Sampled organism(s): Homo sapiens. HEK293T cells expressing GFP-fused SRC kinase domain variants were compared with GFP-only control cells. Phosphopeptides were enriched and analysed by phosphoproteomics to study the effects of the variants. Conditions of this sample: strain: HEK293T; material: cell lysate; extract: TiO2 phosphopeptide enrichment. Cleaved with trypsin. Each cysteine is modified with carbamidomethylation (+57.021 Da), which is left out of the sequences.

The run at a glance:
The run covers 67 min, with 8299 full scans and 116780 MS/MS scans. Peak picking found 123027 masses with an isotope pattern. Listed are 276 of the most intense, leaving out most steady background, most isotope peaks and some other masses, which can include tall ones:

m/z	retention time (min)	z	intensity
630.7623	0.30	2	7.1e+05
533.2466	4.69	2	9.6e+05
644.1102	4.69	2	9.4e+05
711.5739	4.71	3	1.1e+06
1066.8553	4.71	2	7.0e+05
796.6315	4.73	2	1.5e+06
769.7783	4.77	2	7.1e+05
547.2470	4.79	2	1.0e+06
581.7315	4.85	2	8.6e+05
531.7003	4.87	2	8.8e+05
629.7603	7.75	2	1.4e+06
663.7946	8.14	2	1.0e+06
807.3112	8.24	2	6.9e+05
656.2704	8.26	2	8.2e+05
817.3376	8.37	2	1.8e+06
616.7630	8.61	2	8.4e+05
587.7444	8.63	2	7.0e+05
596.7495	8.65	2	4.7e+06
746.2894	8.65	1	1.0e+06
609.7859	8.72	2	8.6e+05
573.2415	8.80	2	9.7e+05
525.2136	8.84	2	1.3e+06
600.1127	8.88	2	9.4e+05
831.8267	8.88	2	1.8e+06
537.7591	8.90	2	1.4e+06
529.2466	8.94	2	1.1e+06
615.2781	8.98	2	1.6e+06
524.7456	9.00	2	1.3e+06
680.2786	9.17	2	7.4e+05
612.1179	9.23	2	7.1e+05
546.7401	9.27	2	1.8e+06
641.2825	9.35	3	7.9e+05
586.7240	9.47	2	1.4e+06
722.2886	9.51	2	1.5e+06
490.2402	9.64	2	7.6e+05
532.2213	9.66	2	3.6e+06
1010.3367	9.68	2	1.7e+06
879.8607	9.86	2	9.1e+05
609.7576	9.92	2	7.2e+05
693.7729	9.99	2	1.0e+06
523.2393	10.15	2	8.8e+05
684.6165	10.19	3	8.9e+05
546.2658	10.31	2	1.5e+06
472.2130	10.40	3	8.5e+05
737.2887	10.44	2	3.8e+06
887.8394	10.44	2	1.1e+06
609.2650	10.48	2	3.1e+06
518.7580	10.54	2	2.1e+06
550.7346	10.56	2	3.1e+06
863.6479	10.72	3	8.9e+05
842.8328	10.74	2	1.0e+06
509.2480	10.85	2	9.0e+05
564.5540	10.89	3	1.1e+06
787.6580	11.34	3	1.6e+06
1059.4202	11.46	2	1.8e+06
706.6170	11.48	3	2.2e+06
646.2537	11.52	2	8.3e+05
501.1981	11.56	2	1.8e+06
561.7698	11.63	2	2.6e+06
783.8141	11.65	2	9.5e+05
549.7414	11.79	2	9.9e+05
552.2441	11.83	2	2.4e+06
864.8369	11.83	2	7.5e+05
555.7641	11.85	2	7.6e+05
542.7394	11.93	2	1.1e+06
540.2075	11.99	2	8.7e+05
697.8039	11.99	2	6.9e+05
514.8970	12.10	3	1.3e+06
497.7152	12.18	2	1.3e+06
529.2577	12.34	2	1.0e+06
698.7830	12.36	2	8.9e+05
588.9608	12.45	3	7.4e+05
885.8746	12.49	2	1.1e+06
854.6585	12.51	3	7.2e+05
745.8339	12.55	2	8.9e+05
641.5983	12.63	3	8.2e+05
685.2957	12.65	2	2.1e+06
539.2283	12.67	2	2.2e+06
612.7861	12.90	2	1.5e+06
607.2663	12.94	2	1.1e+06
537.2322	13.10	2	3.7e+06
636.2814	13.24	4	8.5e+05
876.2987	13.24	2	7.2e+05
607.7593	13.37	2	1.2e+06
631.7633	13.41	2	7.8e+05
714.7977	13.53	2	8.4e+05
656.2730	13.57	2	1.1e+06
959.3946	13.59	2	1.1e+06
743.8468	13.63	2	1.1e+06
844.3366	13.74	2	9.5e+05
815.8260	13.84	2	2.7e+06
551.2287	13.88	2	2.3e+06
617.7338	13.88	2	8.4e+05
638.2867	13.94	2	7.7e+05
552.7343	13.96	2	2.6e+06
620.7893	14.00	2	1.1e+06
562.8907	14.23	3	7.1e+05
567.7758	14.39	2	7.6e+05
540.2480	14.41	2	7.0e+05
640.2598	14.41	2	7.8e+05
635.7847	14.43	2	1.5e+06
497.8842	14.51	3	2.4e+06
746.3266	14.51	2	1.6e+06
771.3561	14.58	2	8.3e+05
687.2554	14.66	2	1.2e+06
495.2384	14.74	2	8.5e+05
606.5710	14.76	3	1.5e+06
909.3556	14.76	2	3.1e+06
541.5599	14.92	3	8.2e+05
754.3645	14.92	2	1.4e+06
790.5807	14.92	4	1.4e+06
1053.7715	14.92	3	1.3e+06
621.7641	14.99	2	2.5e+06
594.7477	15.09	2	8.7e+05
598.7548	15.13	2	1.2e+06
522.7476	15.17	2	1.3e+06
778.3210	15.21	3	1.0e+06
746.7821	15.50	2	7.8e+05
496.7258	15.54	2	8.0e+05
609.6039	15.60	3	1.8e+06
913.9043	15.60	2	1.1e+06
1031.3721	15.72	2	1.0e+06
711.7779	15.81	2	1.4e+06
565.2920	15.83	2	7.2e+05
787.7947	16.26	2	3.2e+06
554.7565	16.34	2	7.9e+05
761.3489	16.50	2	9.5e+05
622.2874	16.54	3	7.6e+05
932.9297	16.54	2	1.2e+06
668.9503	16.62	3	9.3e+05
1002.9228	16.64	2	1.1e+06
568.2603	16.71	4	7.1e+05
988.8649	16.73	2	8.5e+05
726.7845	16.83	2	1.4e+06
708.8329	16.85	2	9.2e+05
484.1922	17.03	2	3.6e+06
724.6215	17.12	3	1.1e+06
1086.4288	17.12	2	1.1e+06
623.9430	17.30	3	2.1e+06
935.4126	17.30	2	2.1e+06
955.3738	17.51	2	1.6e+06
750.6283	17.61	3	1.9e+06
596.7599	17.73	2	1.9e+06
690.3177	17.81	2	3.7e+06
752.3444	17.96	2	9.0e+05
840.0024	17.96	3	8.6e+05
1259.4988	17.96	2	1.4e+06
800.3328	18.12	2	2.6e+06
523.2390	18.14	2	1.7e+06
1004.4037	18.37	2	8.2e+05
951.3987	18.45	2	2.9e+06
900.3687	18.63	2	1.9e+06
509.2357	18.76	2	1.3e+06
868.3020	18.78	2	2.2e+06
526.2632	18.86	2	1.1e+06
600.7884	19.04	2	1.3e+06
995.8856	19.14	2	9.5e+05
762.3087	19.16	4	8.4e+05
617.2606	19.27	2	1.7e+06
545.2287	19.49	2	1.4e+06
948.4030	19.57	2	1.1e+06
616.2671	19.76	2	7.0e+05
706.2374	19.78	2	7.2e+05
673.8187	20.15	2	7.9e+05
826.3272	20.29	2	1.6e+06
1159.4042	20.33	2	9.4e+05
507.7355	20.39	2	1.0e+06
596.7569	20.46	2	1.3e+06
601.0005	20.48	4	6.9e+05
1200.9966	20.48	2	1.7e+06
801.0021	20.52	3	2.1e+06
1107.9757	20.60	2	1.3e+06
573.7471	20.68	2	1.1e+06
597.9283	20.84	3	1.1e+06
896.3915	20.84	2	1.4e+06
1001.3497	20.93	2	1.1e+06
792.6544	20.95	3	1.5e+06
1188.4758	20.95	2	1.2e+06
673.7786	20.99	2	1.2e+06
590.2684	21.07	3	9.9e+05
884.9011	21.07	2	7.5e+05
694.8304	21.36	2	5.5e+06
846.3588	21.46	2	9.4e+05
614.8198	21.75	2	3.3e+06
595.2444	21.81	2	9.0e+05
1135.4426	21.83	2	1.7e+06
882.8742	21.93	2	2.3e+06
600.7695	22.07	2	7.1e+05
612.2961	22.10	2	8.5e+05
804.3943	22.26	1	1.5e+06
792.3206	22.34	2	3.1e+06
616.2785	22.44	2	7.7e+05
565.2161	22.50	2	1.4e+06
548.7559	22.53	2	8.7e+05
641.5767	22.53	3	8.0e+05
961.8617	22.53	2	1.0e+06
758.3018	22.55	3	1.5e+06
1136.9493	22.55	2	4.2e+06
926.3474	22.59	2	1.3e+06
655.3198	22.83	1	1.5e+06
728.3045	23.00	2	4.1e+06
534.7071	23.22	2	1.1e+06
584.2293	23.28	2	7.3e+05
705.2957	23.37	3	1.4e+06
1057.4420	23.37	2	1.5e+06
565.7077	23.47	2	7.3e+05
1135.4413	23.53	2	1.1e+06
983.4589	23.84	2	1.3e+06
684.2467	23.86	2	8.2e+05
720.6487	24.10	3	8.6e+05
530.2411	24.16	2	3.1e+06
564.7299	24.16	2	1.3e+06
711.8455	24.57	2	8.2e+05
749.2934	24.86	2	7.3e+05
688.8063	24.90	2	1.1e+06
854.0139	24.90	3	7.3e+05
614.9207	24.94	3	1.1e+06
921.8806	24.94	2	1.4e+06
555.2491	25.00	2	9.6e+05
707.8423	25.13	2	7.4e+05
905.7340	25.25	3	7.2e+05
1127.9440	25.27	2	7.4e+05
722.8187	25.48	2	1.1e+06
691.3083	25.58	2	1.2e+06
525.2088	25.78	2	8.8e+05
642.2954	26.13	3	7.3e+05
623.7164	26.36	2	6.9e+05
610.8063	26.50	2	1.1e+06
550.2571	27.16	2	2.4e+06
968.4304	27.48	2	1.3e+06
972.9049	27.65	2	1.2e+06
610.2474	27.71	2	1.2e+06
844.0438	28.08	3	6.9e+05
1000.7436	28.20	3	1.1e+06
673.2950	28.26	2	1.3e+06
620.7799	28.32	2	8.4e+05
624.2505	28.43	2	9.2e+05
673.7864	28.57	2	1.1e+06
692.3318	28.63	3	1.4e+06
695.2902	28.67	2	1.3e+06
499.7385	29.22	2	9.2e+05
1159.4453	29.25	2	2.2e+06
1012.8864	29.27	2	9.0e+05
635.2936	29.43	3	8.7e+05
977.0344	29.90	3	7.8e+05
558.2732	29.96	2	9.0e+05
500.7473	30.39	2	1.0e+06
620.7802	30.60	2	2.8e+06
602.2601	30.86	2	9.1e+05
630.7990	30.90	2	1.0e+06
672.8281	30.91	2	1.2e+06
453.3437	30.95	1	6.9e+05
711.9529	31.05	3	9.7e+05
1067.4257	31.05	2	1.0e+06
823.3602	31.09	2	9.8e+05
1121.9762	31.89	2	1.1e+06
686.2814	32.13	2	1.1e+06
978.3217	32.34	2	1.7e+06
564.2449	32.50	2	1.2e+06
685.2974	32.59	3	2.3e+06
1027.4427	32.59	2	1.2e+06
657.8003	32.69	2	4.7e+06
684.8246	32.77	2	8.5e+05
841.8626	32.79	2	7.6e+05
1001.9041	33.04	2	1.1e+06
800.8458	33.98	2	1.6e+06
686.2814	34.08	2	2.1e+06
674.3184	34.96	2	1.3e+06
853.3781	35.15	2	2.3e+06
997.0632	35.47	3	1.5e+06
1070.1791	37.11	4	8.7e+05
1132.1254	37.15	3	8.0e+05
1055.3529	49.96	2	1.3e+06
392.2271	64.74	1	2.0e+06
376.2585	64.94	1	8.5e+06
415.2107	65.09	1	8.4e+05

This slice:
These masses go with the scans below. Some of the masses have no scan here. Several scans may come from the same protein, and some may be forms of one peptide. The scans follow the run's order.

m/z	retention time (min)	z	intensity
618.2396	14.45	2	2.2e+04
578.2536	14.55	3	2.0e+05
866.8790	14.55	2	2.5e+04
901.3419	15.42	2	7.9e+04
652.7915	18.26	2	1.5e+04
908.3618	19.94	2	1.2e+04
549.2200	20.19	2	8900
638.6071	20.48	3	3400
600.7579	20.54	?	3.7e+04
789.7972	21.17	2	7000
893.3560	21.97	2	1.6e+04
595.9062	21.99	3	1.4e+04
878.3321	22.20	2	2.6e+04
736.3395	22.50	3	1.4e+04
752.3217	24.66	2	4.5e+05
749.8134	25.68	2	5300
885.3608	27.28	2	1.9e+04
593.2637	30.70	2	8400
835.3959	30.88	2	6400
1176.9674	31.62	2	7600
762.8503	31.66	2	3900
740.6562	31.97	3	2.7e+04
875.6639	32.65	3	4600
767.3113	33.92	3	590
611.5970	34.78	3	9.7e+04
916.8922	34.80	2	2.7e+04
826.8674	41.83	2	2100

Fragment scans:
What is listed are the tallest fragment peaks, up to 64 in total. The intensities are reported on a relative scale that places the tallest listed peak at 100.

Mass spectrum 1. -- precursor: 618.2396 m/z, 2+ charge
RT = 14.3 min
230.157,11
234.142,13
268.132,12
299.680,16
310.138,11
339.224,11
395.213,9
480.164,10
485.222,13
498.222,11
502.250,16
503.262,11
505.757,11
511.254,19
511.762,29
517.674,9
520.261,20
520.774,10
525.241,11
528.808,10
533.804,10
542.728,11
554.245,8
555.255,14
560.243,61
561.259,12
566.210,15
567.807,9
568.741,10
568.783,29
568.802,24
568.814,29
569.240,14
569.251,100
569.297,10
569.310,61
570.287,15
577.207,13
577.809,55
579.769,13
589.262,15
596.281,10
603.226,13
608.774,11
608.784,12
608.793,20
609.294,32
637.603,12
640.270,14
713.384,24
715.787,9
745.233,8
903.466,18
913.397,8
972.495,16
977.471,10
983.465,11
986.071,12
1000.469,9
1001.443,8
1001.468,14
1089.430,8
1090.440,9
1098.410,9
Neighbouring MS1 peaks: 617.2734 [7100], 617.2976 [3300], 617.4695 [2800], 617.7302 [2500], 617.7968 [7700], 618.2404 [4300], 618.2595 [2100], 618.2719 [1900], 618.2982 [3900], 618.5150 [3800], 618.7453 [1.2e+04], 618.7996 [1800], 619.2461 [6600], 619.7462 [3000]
Marked peaks: 1098.410 y10+, 498.222 b5+, 640.270 y6-H3PO4+, 913.397 y9-H3PO4+, 569.251 p-H3PO4++
Leading candidate: HSSSVS(ph)LSS(ph)GK (very low, 25%); HSSSVSLS(ph)S(ph)GK (very low, 25%); HSSSVS(ph)LS(ph)SGK (very low, 20%)
The doubt is over which residue is modified.
From: SLAIN motif-containing protein 1 (SLAIN1, Q8ND83), if the peptide is right

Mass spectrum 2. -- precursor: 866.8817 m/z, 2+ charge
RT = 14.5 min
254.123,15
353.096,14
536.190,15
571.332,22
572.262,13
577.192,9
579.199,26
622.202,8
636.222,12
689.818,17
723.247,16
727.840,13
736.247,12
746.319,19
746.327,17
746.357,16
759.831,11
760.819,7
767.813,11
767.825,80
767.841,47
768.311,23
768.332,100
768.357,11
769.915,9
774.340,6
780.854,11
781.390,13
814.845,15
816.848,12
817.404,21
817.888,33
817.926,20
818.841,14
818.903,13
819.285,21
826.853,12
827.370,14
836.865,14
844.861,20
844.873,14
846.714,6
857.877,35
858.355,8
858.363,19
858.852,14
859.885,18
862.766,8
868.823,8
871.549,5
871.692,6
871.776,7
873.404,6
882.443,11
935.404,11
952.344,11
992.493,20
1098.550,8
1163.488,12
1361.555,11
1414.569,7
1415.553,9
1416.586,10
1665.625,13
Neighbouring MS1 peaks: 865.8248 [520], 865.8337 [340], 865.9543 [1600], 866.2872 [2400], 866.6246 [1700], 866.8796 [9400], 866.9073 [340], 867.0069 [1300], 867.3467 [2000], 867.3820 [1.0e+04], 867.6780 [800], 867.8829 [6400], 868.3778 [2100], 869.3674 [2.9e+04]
Marked peaks: 781.390 y7+, 882.443 y8+, 767.825 y13++, 579.199 b4+, 636.222 b5+, 723.247 b6+, 952.344 b8+, 1414.569 b12+, 992.493 y9-H2O+, 817.888 p-H3PO4++, 857.877 p-H2O++, 858.363 p-NH3++, 622.202 int(PHY(ph)GS), 768.332 y13++ M+1
Leading candidate: TPHY(ph)GSQTPLHDGSR (very high, 98%)
From: Transcription elongation factor SPT5 (SUPT5H, O00267)

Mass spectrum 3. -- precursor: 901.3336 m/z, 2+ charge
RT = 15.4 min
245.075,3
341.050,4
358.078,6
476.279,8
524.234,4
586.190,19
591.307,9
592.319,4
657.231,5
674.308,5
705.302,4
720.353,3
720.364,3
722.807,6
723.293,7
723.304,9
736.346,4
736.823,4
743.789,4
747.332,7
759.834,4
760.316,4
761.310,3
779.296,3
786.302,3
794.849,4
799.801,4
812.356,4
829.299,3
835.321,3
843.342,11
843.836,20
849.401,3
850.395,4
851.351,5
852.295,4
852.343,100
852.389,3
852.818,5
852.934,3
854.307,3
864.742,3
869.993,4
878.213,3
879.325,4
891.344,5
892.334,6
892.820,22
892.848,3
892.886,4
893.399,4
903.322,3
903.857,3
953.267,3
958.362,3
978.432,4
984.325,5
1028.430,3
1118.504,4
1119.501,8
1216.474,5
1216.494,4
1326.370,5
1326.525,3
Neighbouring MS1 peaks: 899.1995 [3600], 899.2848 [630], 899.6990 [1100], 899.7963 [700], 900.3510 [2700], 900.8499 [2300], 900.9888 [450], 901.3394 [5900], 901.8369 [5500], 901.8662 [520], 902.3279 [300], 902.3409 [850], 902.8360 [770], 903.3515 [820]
Marked peaks: 476.279 y4+, 591.307 y5+, 720.353 y6+, 849.401 y7+, 978.432 y8+, 1216.474 y10+, 722.807 y12++, 358.078 b2+, 586.190 b4+, 657.231 b5+, 953.267 b7+, 1326.370 b10+, 524.234 y9-H3PO4++, 1118.504 y10-H3PO4+, 341.050 b2-NH3+, 984.325 b8-H3PO4+, 779.296 b13-H3PO4++, 852.343 p-H3PO4++, 892.334 p-H2O++, 892.820 p-NH3++, 245.075 int(ED), 723.304 y12++ M+1
Leading candidate: Y(ph)NLDAS(ph)EEEDSNKK (very high, 99%)
From: Zinc finger Ran-binding domain-containing protein 2 (ZRANB2, O95218)

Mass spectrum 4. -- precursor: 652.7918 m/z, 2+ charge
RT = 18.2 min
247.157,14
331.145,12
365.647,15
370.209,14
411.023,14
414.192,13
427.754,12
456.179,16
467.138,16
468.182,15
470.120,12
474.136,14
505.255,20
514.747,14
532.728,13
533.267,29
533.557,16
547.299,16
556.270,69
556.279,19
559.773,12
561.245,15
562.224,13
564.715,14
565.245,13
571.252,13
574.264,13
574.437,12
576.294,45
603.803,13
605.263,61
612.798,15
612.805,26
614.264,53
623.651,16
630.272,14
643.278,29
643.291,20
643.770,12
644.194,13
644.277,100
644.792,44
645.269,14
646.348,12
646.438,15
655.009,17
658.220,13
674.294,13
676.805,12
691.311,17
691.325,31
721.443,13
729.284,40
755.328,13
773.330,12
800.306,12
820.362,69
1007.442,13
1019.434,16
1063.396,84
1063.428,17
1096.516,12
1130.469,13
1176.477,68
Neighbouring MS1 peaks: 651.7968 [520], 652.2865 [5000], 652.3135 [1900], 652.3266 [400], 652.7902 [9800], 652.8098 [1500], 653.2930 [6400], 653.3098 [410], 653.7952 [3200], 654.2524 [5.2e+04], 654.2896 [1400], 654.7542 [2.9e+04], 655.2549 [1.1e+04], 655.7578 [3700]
Marked peaks: 505.255 y4+, 576.294 y5+, 691.325 y6+, 820.362 y7+, 1063.396 y8+, 1176.477 y9+, 614.264 b4+, 729.284 b5+, 1130.469 b9+, 674.294 y6-NH3+, 468.182 b3-NH3+, 456.179 b7-NH3++, 603.803 p-H3PO4++, 644.277 p-NH3++, 331.145 int(AQM)
Leading candidate: KLY(ph)EDAQMAR (very high, 99%)
From: Rap guanine nucleotide exchange factor 6 (RAPGEF6, Q8TEU7) (or a close relative)

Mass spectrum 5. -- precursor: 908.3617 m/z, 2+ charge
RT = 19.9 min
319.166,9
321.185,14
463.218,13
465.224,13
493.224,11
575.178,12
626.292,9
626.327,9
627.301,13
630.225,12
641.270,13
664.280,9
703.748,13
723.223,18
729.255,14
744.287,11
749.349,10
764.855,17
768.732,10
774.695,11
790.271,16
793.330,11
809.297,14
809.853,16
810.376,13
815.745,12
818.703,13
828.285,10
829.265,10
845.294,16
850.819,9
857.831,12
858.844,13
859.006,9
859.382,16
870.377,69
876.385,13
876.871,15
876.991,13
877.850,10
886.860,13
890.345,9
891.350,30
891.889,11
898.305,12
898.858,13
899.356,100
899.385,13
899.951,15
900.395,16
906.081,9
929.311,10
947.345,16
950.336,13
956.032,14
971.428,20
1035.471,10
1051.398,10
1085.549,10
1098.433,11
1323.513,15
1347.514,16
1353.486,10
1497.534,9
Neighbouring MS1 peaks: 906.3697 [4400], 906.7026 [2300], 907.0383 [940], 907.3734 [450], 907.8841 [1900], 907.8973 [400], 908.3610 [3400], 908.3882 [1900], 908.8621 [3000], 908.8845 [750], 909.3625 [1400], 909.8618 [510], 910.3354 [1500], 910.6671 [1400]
Marked peaks: 463.218 y5+, 626.292 y6+, 870.377 y8+, 971.428 y9+, 809.297 y14++, 857.831 y15++, 845.294 b7+, 1353.486 b11+, 1497.534 b13+, 929.311 b8-NH3+, 859.382 p-H3PO4++, 899.356 p-H2O++
Leading candidate: TPMY(ph)GSQTPM(ox)YGSGSR (low, 60%); TPMYGS(ph)QTPM(ox)YGSGSR (very low, 20%); TPMYGSQT(ph)PM(ox)YGSGSR (very low, 5%)
The doubt is over which residue is modified.
From: Transcription elongation factor SPT5 (SUPT5H, O00267)

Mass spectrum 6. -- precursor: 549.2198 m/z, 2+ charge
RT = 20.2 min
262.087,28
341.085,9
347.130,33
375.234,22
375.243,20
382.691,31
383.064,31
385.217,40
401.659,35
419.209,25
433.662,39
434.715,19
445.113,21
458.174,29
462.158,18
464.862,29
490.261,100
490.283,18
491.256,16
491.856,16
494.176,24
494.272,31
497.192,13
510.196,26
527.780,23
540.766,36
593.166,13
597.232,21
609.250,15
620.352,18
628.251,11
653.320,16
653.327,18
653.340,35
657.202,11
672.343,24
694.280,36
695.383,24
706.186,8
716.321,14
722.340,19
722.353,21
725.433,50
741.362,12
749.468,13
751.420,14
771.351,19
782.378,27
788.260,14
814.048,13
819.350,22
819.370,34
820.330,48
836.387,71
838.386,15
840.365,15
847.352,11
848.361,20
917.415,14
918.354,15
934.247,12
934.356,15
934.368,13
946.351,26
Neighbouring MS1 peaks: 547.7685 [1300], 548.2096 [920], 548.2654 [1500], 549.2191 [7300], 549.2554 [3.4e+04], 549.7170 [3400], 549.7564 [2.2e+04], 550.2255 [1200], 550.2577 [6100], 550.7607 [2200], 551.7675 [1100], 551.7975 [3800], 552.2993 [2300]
Marked peaks: 375.234 y3+, 490.261 y4+, 653.327 y5+, 820.330 y6+, 934.368 y7+, 445.113 b3+, 722.353 y6-H3PO4+, 401.659 y6-H2O++, 836.387 y7-H3PO4+, 347.130 b3-H3PO4+, 510.196 b4-H3PO4+, 706.186 b5-NH3+
Leading candidate: YNS(ph)YDISR (very high, 99%)
From: DENN domain-containing protein 5B (DENND5B, Q6ZUT9)

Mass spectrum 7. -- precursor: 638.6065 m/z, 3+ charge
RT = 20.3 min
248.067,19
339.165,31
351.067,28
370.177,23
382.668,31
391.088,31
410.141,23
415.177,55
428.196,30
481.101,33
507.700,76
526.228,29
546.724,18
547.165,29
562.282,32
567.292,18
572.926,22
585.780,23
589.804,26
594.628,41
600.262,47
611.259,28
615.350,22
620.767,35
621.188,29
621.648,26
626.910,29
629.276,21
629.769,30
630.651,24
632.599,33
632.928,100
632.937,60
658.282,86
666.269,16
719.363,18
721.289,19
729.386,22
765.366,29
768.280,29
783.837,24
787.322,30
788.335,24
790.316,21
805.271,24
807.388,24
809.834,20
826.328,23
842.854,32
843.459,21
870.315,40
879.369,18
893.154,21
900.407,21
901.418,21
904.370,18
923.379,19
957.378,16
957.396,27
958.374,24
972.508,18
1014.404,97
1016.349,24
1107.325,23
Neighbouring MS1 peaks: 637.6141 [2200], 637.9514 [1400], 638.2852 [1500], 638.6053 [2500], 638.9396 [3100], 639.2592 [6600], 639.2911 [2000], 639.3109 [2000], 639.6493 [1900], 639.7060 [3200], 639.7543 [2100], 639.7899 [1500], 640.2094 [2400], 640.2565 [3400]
Marked peaks: 957.378 y6+, 1014.404 y7+, 507.700 y7++, 600.262 y13+++, 658.282 b5+, 787.322 b6+, 900.407 b7+, 632.599 p-H2O+++, 632.928 p-NH3+++, 632.937 p-H2O+++ M+1, 901.418 b7+ M+1
Leading candidate: DQREEELGEY(ph)YM(ox)KK (low, 55%); DQREEELGEYY(ph)M(ox)KK (very low, 30%)
The doubt is over which residue is modified.
From: Transcription elongation factor SPT5 (SUPT5H, O00267)

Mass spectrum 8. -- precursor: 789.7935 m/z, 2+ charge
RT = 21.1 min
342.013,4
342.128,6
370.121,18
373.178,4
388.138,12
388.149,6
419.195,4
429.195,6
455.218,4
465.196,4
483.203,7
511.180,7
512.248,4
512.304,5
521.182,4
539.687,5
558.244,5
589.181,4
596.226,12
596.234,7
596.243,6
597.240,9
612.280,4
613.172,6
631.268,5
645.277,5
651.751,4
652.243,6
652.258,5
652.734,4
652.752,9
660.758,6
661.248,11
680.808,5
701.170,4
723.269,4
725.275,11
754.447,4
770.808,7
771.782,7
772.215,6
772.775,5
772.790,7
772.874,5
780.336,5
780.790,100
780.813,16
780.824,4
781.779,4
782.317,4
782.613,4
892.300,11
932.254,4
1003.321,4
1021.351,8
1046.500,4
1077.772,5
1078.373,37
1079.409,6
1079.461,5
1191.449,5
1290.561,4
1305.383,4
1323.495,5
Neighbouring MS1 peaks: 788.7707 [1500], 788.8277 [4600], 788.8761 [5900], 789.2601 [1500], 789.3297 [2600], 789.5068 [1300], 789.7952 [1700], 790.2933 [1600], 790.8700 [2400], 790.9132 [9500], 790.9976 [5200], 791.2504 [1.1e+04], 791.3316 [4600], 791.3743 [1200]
Marked peaks: 892.300 y5+, 1021.351 y6+, 511.180 y6++, 1078.373 y7+, 539.687 y7++, 1191.449 y8+, 596.234 y8++, 660.758 y9++, 725.275 y10++, 388.138 b3+, 558.244 b5+, 631.268 y4-H2O+, 1003.321 y6-H2O+, 651.751 y9-H2O++, 652.243 y9-NH3++, 370.121 b3-H2O+, 483.203 b4-H2O+, 780.790 p-H2O++, 429.195 int(EELG), 652.258 y9-H2O++ M+1
Leading candidate: EEELGEY(ph)Y(ph)MKK (very high, 99%)
From: Transcription elongation factor SPT5 (SUPT5H, O00267)

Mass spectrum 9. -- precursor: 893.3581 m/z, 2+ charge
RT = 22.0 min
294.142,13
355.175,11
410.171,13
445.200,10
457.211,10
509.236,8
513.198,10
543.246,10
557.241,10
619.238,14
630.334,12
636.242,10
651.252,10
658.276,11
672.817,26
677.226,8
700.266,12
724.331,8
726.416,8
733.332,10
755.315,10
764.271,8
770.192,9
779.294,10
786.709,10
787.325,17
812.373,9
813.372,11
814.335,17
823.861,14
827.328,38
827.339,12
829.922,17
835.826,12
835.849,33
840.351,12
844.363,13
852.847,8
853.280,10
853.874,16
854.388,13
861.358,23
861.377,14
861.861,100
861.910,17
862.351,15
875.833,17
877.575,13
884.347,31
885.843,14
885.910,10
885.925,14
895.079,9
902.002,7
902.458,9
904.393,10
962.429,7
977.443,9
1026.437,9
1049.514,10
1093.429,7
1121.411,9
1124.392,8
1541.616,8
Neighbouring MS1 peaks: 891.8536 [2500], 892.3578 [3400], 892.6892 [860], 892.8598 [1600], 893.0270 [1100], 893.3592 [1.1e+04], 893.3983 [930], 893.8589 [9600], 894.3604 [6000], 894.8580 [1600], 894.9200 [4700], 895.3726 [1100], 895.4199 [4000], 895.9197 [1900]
Marked peaks: 294.142 y2+, 457.211 y3+, 835.849 y12++, 658.276 b5+, 787.325 b6+, 636.242 y4-CH4SO+, 827.328 y12-NH3++, 844.363 p-H3PO4++, 861.358 p-CH4SO++, 884.347 p-H2O++
Leading candidate: DQREEELGEY(ph)YM(ox)K (high, 85%)
From: Transcription elongation factor SPT5 (SUPT5H, O00267)

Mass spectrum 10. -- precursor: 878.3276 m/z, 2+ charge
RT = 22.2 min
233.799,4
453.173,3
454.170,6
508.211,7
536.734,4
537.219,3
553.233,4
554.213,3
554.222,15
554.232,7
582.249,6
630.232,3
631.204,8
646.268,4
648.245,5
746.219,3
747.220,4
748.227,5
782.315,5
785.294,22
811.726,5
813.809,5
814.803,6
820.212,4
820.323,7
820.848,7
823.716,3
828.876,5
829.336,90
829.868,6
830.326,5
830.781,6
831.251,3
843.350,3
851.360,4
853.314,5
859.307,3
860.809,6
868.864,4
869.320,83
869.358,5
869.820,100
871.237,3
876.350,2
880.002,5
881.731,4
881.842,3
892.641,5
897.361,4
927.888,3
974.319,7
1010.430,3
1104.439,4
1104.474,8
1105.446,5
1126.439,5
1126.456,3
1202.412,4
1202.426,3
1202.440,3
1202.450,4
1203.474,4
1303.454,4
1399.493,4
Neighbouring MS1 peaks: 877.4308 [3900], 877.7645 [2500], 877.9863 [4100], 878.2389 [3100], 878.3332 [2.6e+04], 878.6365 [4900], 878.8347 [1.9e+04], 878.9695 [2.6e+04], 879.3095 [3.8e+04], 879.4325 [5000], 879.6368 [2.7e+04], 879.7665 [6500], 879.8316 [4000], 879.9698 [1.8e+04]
Marked peaks: 631.204 y5+, 746.219 y6+, 859.307 y7+, 974.319 y8+, 1202.426 y10+, 1303.454 y11+, 785.294 y13++, 813.809 y14++, 453.173 b4+, 554.222 b5+, 782.315 b7+, 1010.430 b9+, 648.245 y6-H3PO4+, 876.350 y8-H3PO4+, 1104.439 y10-H3PO4+, 829.336 p-H3PO4++, 869.320 p-H2O++, 869.820 p-NH3++, 1105.446 y10-H3PO4+ M+1
Leading candidate: EGHETPMDIDSDDS(ph)K (moderate, 80%); EGHETPMDIDS(ph)DDSK (very low, 20%)
The doubt is over which residue is modified.
From: E3 ubiquitin-protein ligase DTX3L (DTX3L, Q8TDB6)

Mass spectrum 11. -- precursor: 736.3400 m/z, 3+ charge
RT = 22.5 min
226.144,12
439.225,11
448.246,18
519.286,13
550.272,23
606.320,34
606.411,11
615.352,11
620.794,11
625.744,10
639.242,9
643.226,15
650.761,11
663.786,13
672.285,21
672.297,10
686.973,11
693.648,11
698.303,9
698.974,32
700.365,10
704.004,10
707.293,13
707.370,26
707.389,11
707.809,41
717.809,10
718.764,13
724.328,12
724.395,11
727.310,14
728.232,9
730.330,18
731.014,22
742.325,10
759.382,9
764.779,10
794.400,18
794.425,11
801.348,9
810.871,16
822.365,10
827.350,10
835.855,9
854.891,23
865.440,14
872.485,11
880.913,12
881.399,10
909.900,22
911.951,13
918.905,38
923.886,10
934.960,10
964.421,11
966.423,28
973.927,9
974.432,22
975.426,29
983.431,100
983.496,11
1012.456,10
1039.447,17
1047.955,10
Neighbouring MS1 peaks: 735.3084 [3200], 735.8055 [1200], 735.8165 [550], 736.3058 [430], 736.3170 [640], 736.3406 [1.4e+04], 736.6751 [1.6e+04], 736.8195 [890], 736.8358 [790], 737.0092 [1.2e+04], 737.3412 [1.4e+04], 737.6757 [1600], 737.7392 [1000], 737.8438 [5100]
Marked peaks: 448.246 y4+, 519.286 y5+, 606.320 y6+, 707.370 y7+, 794.400 y8+, 865.440 y9+, 810.871 y14++, 918.905 y16++, 983.431 y17++, 550.272 b9++, 707.293 b11++, 801.348 b13++, 923.886 b16++, 909.900 y16-H2O++, 974.432 y17-H2O++, 698.303 b11-H2O++, 835.855 b14-H2O++, 964.421 b17-H2O++, 730.330 p-H2O+++, 643.226 int(RQDY(ph))
Leading candidate: LQEESLRQDY(ph)ASTSASVSR (very high, 99%)
From: SLAIN motif-containing protein 1 (SLAIN1, Q8ND83)

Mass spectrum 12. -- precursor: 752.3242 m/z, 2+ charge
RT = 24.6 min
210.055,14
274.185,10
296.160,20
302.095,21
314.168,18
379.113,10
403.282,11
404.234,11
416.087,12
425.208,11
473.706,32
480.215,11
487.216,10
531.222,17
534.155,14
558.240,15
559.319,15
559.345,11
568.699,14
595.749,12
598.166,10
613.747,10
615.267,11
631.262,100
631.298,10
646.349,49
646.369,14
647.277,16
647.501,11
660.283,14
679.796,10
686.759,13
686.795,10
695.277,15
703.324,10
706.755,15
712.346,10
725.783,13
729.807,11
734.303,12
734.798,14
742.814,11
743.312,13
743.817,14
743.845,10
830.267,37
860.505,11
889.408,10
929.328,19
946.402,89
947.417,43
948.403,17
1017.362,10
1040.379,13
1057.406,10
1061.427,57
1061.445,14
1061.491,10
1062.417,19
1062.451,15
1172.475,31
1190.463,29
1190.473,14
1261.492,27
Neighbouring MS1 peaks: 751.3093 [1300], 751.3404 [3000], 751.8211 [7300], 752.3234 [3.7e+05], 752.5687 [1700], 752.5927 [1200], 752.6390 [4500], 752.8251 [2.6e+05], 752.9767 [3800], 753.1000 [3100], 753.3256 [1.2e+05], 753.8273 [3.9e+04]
Marked peaks: 274.185 y2+, 559.319 y5+, 646.349 y6+, 946.402 y8+, 473.706 y8++, 1061.427 y9+, 531.222 y9++, 1190.473 y10+, 595.749 y10++, 1261.492 y11+, 631.262 y11++, 314.168 b3+, 558.240 b5+, 615.267 b6+, 1172.475 y10-H2O+, 296.160 b3-H2O+, 425.208 b4-H2O+, 703.324 p-H3PO4++, 743.312 p-H2O++, 743.817 p-NH3++, 416.087 int(DGY(ph))
Leading candidate: ELAEDGY(ph)SGVEVR (very high, 99%)
From: Small ribosomal subunit protein uS3 (RPS3, P23396)

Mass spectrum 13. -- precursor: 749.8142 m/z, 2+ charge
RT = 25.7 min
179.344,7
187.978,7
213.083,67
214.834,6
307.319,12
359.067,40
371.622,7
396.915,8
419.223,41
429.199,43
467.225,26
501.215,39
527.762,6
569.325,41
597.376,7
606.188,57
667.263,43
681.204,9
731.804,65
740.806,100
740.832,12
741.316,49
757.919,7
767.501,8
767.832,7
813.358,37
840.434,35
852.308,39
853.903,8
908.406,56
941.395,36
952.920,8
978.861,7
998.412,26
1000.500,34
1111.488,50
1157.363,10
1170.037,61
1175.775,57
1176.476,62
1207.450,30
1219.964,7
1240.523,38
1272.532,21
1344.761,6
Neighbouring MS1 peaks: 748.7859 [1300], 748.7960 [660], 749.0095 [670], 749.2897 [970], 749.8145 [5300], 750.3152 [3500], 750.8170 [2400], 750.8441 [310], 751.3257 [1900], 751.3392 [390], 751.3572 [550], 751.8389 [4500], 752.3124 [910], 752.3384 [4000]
Relative to scan 8, this peptide measures about 79.96 Da lighter. Moved by the same mass: that scan's y6+ to 941.395, y7+ to 998.412, y8+ to 1111.488.
Marked peaks: 941.395 y6+, 998.412 y7+, 1111.488 y8+, 1240.523 y9+, 501.215 b4+, 740.806 p-H2O++, 429.199 int(EELG)
Leading candidate: EEELGEY(ph)YMKK (low, 50%); EEELGEYY(ph)MKK (very low, 35%)
The doubt is over which residue is modified.
From: Transcription elongation factor SPT5 (SUPT5H, O00267)

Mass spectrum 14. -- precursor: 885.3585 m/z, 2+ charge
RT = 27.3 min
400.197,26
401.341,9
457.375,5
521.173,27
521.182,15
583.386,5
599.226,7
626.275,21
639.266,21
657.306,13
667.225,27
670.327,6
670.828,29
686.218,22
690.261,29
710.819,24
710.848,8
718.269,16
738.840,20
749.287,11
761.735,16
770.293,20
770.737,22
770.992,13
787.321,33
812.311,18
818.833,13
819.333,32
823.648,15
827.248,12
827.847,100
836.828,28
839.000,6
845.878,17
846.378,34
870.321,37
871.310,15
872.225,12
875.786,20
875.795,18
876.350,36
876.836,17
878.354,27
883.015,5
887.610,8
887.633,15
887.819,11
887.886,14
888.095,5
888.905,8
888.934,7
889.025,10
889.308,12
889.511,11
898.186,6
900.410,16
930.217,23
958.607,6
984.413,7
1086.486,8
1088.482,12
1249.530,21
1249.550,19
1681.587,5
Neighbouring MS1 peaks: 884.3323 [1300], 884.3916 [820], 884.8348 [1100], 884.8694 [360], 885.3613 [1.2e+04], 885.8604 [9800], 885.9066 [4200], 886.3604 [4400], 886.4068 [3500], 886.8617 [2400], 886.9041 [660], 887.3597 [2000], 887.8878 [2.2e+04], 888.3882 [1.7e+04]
Marked peaks: 521.182 y3+, 870.321 y6+, 827.847 y12++, 400.197 b3+, 787.321 b6+, 900.410 b7+, 1086.486 b9+, 1249.530 b10+, 812.311 b12++, 667.225 y4-NH3+, 818.833 y12-H2O++, 819.333 y12-NH3++, 770.293 b6-NH3+, 876.350 p-H2O++, 876.836 p-NH3++
Leading candidate: DQREEELGEYY(ph)MK (high, 90%); DQREEELGEY(ph)YMK (very low, 5%)
The doubt is over which residue is modified.
From: Transcription elongation factor SPT5 (SUPT5H, O00267)

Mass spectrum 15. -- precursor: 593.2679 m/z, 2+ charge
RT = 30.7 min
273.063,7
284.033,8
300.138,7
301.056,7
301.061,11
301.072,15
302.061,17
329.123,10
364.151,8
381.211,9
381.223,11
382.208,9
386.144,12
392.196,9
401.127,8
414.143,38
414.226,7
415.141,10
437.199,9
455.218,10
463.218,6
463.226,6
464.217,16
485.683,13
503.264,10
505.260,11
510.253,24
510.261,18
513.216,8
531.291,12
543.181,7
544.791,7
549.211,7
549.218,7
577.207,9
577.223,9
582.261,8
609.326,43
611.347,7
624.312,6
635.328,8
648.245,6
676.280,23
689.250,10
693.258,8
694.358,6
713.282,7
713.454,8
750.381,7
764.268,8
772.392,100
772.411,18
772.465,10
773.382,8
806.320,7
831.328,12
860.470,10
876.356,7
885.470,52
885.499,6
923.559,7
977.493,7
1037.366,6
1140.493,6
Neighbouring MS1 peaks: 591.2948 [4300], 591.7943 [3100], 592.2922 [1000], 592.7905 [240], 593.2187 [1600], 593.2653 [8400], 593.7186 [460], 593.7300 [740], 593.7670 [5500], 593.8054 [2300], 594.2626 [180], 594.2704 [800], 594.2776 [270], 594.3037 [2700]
Marked peaks: 381.211 y3+, 510.253 y4+, 609.326 y5+, 772.392 y6+, 885.470 y7+, 301.061 b2+, 414.143 b3+, 577.207 b4+, 676.280 b5+, 876.356 b7+, 273.063 a2+, 386.144 a3+, 549.211 a4+, 364.151 int(EAY), 463.218 int(YVEA)
Leading candidate: GY(ph)IYVEAYK (very high, 99%)
From: Transcription elongation factor SPT5 (SUPT5H, O00267)

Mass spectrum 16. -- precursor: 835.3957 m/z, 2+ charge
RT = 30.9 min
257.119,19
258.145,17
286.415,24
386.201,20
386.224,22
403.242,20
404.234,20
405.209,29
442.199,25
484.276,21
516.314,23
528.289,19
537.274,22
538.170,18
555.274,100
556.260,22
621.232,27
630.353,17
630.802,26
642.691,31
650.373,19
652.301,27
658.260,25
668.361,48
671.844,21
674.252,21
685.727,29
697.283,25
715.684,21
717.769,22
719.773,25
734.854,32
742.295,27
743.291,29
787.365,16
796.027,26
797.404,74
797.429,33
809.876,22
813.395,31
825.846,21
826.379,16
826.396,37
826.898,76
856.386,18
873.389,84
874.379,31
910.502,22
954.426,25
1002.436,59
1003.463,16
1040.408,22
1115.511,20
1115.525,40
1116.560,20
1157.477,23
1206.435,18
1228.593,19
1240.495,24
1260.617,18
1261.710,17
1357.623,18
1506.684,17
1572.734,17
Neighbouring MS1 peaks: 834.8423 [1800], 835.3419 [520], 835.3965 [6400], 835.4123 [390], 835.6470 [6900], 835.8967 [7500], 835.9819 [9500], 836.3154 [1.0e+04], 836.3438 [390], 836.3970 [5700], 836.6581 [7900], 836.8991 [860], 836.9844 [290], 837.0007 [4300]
Marked peaks: 516.314 y4+, 630.353 y5+, 873.389 y6+, 1002.436 y7+, 1115.511 y8+, 1228.593 y9+, 1357.623 y10+, 1572.734 y12+, 442.199 b4+, 555.274 b5+, 668.361 b6+, 797.404 b7+, 258.145 y2-NH3+, 386.201 y3-NH3+, 537.274 b5-H2O+, 826.396 p-H2O++, 484.276 int(QELL)
Leading candidate: PSQELLEY(ph)NIQQK (very high, 99%)
From: A-kinase anchor protein 9 (AKAP9, Q99996)

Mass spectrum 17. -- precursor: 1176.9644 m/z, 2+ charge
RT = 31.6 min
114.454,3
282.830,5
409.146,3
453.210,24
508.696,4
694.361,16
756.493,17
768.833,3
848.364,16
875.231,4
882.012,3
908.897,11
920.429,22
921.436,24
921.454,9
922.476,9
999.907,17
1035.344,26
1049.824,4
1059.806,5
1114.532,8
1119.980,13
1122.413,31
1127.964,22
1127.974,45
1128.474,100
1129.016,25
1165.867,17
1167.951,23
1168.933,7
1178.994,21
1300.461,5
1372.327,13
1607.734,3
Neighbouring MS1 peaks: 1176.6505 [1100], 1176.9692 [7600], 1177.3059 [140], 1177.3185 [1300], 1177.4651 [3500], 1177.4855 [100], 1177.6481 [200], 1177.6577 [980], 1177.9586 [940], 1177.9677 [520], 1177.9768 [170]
Marked peaks: 453.210 y3+, 694.361 y5+, 920.429 y7+, 1607.734 y13+, 1300.461 b11-H2O+, 1127.974 p-H3PO4++, 1167.951 p-H2O++, 921.436 y7+ M+1, 1128.474 p-H3PO4++ M+1
Leading candidate: ENSGDY(ph)ISENEDPELQDYR (low, 50%); ENSGDYIS(ph)ENEDPELQDYR (very low, 5%)
The doubt is over which residue is modified.
From: A-kinase anchor protein 9 (AKAP9, Q99996), if the peptide is right

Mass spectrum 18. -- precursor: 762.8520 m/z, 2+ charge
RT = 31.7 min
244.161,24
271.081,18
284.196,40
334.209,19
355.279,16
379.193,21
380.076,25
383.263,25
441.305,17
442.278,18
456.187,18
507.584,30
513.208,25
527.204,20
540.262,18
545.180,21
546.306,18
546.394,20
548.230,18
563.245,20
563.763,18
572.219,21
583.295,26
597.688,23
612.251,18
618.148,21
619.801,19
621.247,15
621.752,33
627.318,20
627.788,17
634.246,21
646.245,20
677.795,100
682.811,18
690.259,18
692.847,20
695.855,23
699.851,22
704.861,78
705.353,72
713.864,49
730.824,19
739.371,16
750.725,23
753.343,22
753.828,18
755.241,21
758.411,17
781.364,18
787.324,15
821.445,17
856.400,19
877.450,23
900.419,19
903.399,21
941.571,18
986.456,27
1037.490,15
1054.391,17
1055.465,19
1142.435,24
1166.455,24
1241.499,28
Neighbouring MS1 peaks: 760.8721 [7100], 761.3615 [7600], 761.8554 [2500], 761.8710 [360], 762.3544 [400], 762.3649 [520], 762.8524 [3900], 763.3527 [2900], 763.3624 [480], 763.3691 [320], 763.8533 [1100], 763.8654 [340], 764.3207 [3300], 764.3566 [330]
Marked peaks: 739.371 y6+, 1142.435 y8+, 1241.499 y9+, 621.247 y9++, 677.795 y10++, 284.196 b3+, 383.263 b4+, 612.251 y9-H2O++, 1055.465 b9-H3PO4+, 713.864 p-H3PO4++, 456.187 int(IVY(ph))
Leading candidate: GLIVY(ph)CVTS(ph)PKK (high, 85%); GLIVY(ph)CVT(ph)SPKK (very low, 5%); GLIVYCVT(ph)S(ph)PKK (very low, 5%)
The doubt is over which residue is modified.
From: Rap guanine nucleotide exchange factor 6 (RAPGEF6, Q8TEU7)

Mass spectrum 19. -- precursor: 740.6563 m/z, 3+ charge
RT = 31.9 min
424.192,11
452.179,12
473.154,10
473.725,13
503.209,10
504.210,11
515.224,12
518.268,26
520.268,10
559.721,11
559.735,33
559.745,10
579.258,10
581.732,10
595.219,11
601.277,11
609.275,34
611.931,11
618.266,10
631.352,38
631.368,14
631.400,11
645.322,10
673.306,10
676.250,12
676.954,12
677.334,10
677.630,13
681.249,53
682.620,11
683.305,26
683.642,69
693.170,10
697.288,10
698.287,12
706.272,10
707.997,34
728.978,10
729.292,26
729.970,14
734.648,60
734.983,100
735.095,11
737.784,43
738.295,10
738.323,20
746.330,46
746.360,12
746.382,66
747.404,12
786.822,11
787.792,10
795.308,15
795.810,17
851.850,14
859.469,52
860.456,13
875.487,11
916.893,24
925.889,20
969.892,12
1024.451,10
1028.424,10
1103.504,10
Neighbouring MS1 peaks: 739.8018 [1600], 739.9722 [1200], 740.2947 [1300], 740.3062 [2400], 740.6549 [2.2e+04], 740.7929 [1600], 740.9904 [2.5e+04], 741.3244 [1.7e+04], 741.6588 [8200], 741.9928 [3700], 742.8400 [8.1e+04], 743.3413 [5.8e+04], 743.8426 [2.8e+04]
Marked peaks: 518.268 y4+, 631.352 y5+, 746.382 y6+, 859.469 y7+, 673.306 y10++, 916.893 y14++, 1024.451 y16++, 683.305 y16+++, 746.330 b7+, 559.735 b10++, 681.249 b11++, 737.784 b12++, 795.308 b13++, 851.850 b14++, 786.822 y12-NH3++, 729.292 b7-NH3+, 1028.424 b17-H2O++, 707.997 p-H3PO4+++, 734.648 p-H2O+++, 734.983 p-NH3+++, 795.810 b13++ M+1
Leading candidate: GDSKKDDEENY(ph)LDLFSHK (very high, 99%)
From: KH domain-containing, RNA-binding, signal transduction-associated protein 1 (KHDRBS1, Q07666)

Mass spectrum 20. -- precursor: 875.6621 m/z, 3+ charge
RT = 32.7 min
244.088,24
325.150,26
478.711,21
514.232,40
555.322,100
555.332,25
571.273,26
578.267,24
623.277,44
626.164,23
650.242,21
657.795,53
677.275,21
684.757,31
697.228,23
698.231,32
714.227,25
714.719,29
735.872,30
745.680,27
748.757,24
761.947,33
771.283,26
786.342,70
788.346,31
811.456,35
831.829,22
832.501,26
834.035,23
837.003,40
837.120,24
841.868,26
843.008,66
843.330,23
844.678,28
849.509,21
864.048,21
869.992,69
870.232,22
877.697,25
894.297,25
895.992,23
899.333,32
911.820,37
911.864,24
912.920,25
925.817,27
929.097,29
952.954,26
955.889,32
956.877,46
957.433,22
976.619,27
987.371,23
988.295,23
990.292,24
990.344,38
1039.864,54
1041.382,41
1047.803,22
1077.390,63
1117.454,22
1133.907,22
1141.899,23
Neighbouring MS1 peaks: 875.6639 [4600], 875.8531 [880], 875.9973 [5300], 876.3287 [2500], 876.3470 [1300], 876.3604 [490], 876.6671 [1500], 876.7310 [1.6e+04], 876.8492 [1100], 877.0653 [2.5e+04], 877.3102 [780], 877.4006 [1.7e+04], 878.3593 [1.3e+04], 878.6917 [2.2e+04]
Marked peaks: 623.277 y5+, 786.342 y6+, 899.333 y14++, 1077.390 y16++, 325.150 b3-H2O+, 697.228 b5-H2O+, 677.275 b10-H2O++, 843.008 p-H3PO4+++, 869.992 p-NH3+++
Leading candidate: ENVEY(ph)IEREES(ph)DGEYDEFGR (moderate, 80%); ENVEY(ph)IEREESDGEY(ph)DEFGR (very low, 5%)
The doubt is over which residue is modified.
From: Zinc finger Ran-binding domain-containing protein 2 (ZRANB2, O95218)

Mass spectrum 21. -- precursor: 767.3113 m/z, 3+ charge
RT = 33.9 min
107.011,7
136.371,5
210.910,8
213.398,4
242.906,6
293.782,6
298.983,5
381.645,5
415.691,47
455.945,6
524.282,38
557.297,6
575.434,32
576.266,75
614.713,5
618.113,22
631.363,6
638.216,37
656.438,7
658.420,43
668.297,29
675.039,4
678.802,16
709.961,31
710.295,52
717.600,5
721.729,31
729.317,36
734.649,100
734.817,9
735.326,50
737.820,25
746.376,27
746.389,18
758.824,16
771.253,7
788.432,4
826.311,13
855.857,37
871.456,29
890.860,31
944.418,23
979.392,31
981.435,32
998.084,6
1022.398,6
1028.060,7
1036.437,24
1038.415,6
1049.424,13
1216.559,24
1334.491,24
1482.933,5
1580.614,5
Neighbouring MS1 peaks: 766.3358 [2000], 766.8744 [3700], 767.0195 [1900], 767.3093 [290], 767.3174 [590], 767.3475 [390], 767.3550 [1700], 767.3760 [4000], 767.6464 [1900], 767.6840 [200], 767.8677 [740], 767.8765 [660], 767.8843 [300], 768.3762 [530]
Compared with scan 19, the neutral mass is about 79.97 Da heavier. The peaks in common include that scan's y5+ and y6+. Shifted by that mass: that scan's b7+ to 826.311.
Marked peaks: 631.363 y5+, 746.389 y6+, 1216.559 y9+, 737.820 y11++, 826.311 b7+, 729.317 y11-NH3++, 734.649 p-H3PO4+++
Leading candidate: GDS(ph)KKDDEENY(ph)LDLFSHK (low, 60%)
From: KH domain-containing, RNA-binding, signal transduction-associated protein 1 (KHDRBS1, Q07666), if the peptide is right

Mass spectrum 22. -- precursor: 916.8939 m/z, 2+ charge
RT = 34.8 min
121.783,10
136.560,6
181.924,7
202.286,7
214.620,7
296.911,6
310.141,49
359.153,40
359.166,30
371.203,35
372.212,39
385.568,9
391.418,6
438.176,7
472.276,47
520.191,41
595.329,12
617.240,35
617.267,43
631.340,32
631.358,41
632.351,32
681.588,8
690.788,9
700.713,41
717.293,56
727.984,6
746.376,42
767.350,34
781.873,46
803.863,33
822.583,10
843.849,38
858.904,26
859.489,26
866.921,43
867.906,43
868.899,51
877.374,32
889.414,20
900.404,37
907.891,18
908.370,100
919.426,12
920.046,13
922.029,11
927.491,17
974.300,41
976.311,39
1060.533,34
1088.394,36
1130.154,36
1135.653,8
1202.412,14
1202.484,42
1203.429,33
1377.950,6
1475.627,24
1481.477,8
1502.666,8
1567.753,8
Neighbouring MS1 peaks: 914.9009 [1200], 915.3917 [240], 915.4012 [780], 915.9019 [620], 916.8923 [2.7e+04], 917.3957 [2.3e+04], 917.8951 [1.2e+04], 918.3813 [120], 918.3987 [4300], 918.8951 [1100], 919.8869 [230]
Relative to scan 19, the neutral mass is about 387.17 Da lighter. The peaks in common include that scan's y5+ and y6+. Shifted by that mass: that scan's b7+ to 359.153 (b3+ here).
Marked peaks: 371.203 y3+, 631.358 y5+, 746.376 y6+, 359.153 b3+, 617.240 b5+, 974.300 b7+, 1202.412 b9+, 843.849 b13++, 867.906 p-H3PO4++, 907.891 p-H2O++, 908.370 p-NH3++
Leading candidate: KDDEENY(ph)LDLFSHK (very high, 99%)
From: KH domain-containing, RNA-binding, signal transduction-associated protein 1 (KHDRBS1, Q07666)

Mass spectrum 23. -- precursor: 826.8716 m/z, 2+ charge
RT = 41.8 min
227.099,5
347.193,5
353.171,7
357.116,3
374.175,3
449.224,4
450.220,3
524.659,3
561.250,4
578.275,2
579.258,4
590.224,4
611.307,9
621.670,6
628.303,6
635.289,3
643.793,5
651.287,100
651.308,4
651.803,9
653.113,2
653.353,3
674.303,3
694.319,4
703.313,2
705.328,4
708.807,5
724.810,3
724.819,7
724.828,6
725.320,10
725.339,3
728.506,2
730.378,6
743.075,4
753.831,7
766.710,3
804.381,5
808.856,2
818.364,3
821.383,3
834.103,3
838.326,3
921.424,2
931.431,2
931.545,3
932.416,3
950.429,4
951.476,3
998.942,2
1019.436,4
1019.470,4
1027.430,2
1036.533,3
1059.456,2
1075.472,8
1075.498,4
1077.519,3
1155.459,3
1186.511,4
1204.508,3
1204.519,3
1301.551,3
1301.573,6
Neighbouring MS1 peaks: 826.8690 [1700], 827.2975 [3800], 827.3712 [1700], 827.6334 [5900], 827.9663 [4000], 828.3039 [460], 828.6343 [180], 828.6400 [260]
Marked peaks: 347.193 y3+, 590.224 y4+, 703.313 y5+, 931.431 y7+, 1075.472 y9+, 1204.508 y10+, 1301.573 y11+, 651.287 y11++, 724.819 y12++, 449.224 b4+, 635.289 b6+, 821.383 b8+, 950.429 b9+, 1186.511 y10-H2O+, 932.416 b9-H2O+, 818.364 p-NH3++, 374.175 int(FPE), 725.320 y12++ M+1
Leading candidate: FGFPEGSVELY(ph)AEK (very high, 99%)
From: Small ribosomal subunit protein uS3 (RPS3, P23396)

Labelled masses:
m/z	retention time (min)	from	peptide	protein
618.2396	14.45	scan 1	HSSSVS(ph)LSS(ph)GK (only a guess)	SLAIN1, if the peptide is right
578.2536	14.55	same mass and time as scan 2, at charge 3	TPHY(ph)GSQTPLHDGSR	SUPT5H
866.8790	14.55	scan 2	TPHY(ph)GSQTPLHDGSR	SUPT5H
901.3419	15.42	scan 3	Y(ph)NLDAS(ph)EEEDSNKK	ZRANB2
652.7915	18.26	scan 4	KLY(ph)EDAQMAR	RAPGEF6 (or a close relative)
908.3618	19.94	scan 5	TPMY(ph)GSQTPM(ox)YGSGSR (site uncertain)	SUPT5H
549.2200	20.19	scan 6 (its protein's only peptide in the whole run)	YNS(ph)YDISR	DENND5B (rests on one peptide)
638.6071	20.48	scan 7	DQREEELGEY(ph)YM(ox)KK (site uncertain)	SUPT5H
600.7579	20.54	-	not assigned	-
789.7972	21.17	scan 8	EEELGEY(ph)Y(ph)MKK	SUPT5H
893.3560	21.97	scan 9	DQREEELGEY(ph)YM(ox)K	SUPT5H
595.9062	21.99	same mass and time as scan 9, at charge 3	DQREEELGEY(ph)YM(ox)K	SUPT5H
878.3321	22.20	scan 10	EGHETPMDIDSDDS(ph)K (site uncertain)	DTX3L
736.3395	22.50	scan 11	LQEESLRQDY(ph)ASTSASVSR	SLAIN1
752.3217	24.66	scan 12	ELAEDGY(ph)SGVEVR	RPS3
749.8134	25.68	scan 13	EEELGEY(ph)YMKK (site uncertain)	SUPT5H
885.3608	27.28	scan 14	DQREEELGEYY(ph)MK (site uncertain)	SUPT5H
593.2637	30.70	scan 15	GY(ph)IYVEAYK	SUPT5H
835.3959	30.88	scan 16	PSQELLEY(ph)NIQQK	AKAP9
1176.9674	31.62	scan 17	ENSGDY(ph)ISENEDPELQDYR (uncertain)	AKAP9, if the peptide is right
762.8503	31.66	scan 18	GLIVY(ph)CVTS(ph)PKK (site uncertain)	RAPGEF6
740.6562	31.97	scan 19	GDSKKDDEENY(ph)LDLFSHK	KHDRBS1
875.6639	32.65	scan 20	ENVEY(ph)IEREES(ph)DGEYDEFGR (site uncertain)	ZRANB2
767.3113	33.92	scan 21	GDS(ph)KKDDEENY(ph)LDLFSHK (uncertain)	KHDRBS1, if the peptide is right
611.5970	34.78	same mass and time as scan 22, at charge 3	KDDEENY(ph)LDLFSHK	KHDRBS1
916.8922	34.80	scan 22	KDDEENY(ph)LDLFSHK	KHDRBS1
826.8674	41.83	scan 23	FGFPEGSVELY(ph)AEK	RPS3

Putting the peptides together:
- Scans 2, 5, 7, 8, 9, 13, 14 and 15: 6 peptides of Transcription elongation factor SPT5 (SUPT5H, O00267). These scans cover residues 131-144, 223-231, 768-783 and 799-813 of its 1087 residues.
- Scans 3 and 20: 2 peptides of Zinc finger Ran-binding domain-containing protein 2 (ZRANB2, O95218). These scans cover residues 110-129 and 183-196 of its 330 residues.
- Scans 4 and 18: 2 peptides of Rap guanine nucleotide exchange factor 6 (RAPGEF6, Q8TEU7). These scans cover residues 1100-1109 and 1486-1497 of its 1601 residues. 1 of the peptides could also come from a close relative.
- Scans 12 and 23: 2 peptides of Small ribosomal subunit protein uS3 (RPS3, P23396). These scans cover residues 28-40 and 77-90 of its 243 residues.
- Scans 19 and 22: 2 peptides of KH domain-containing, RNA-binding, signal transduction-associated protein 1 (KHDRBS1, Q07666). These scans cover residues 135-152 of its 443 residues. Scan 21 may belong here too.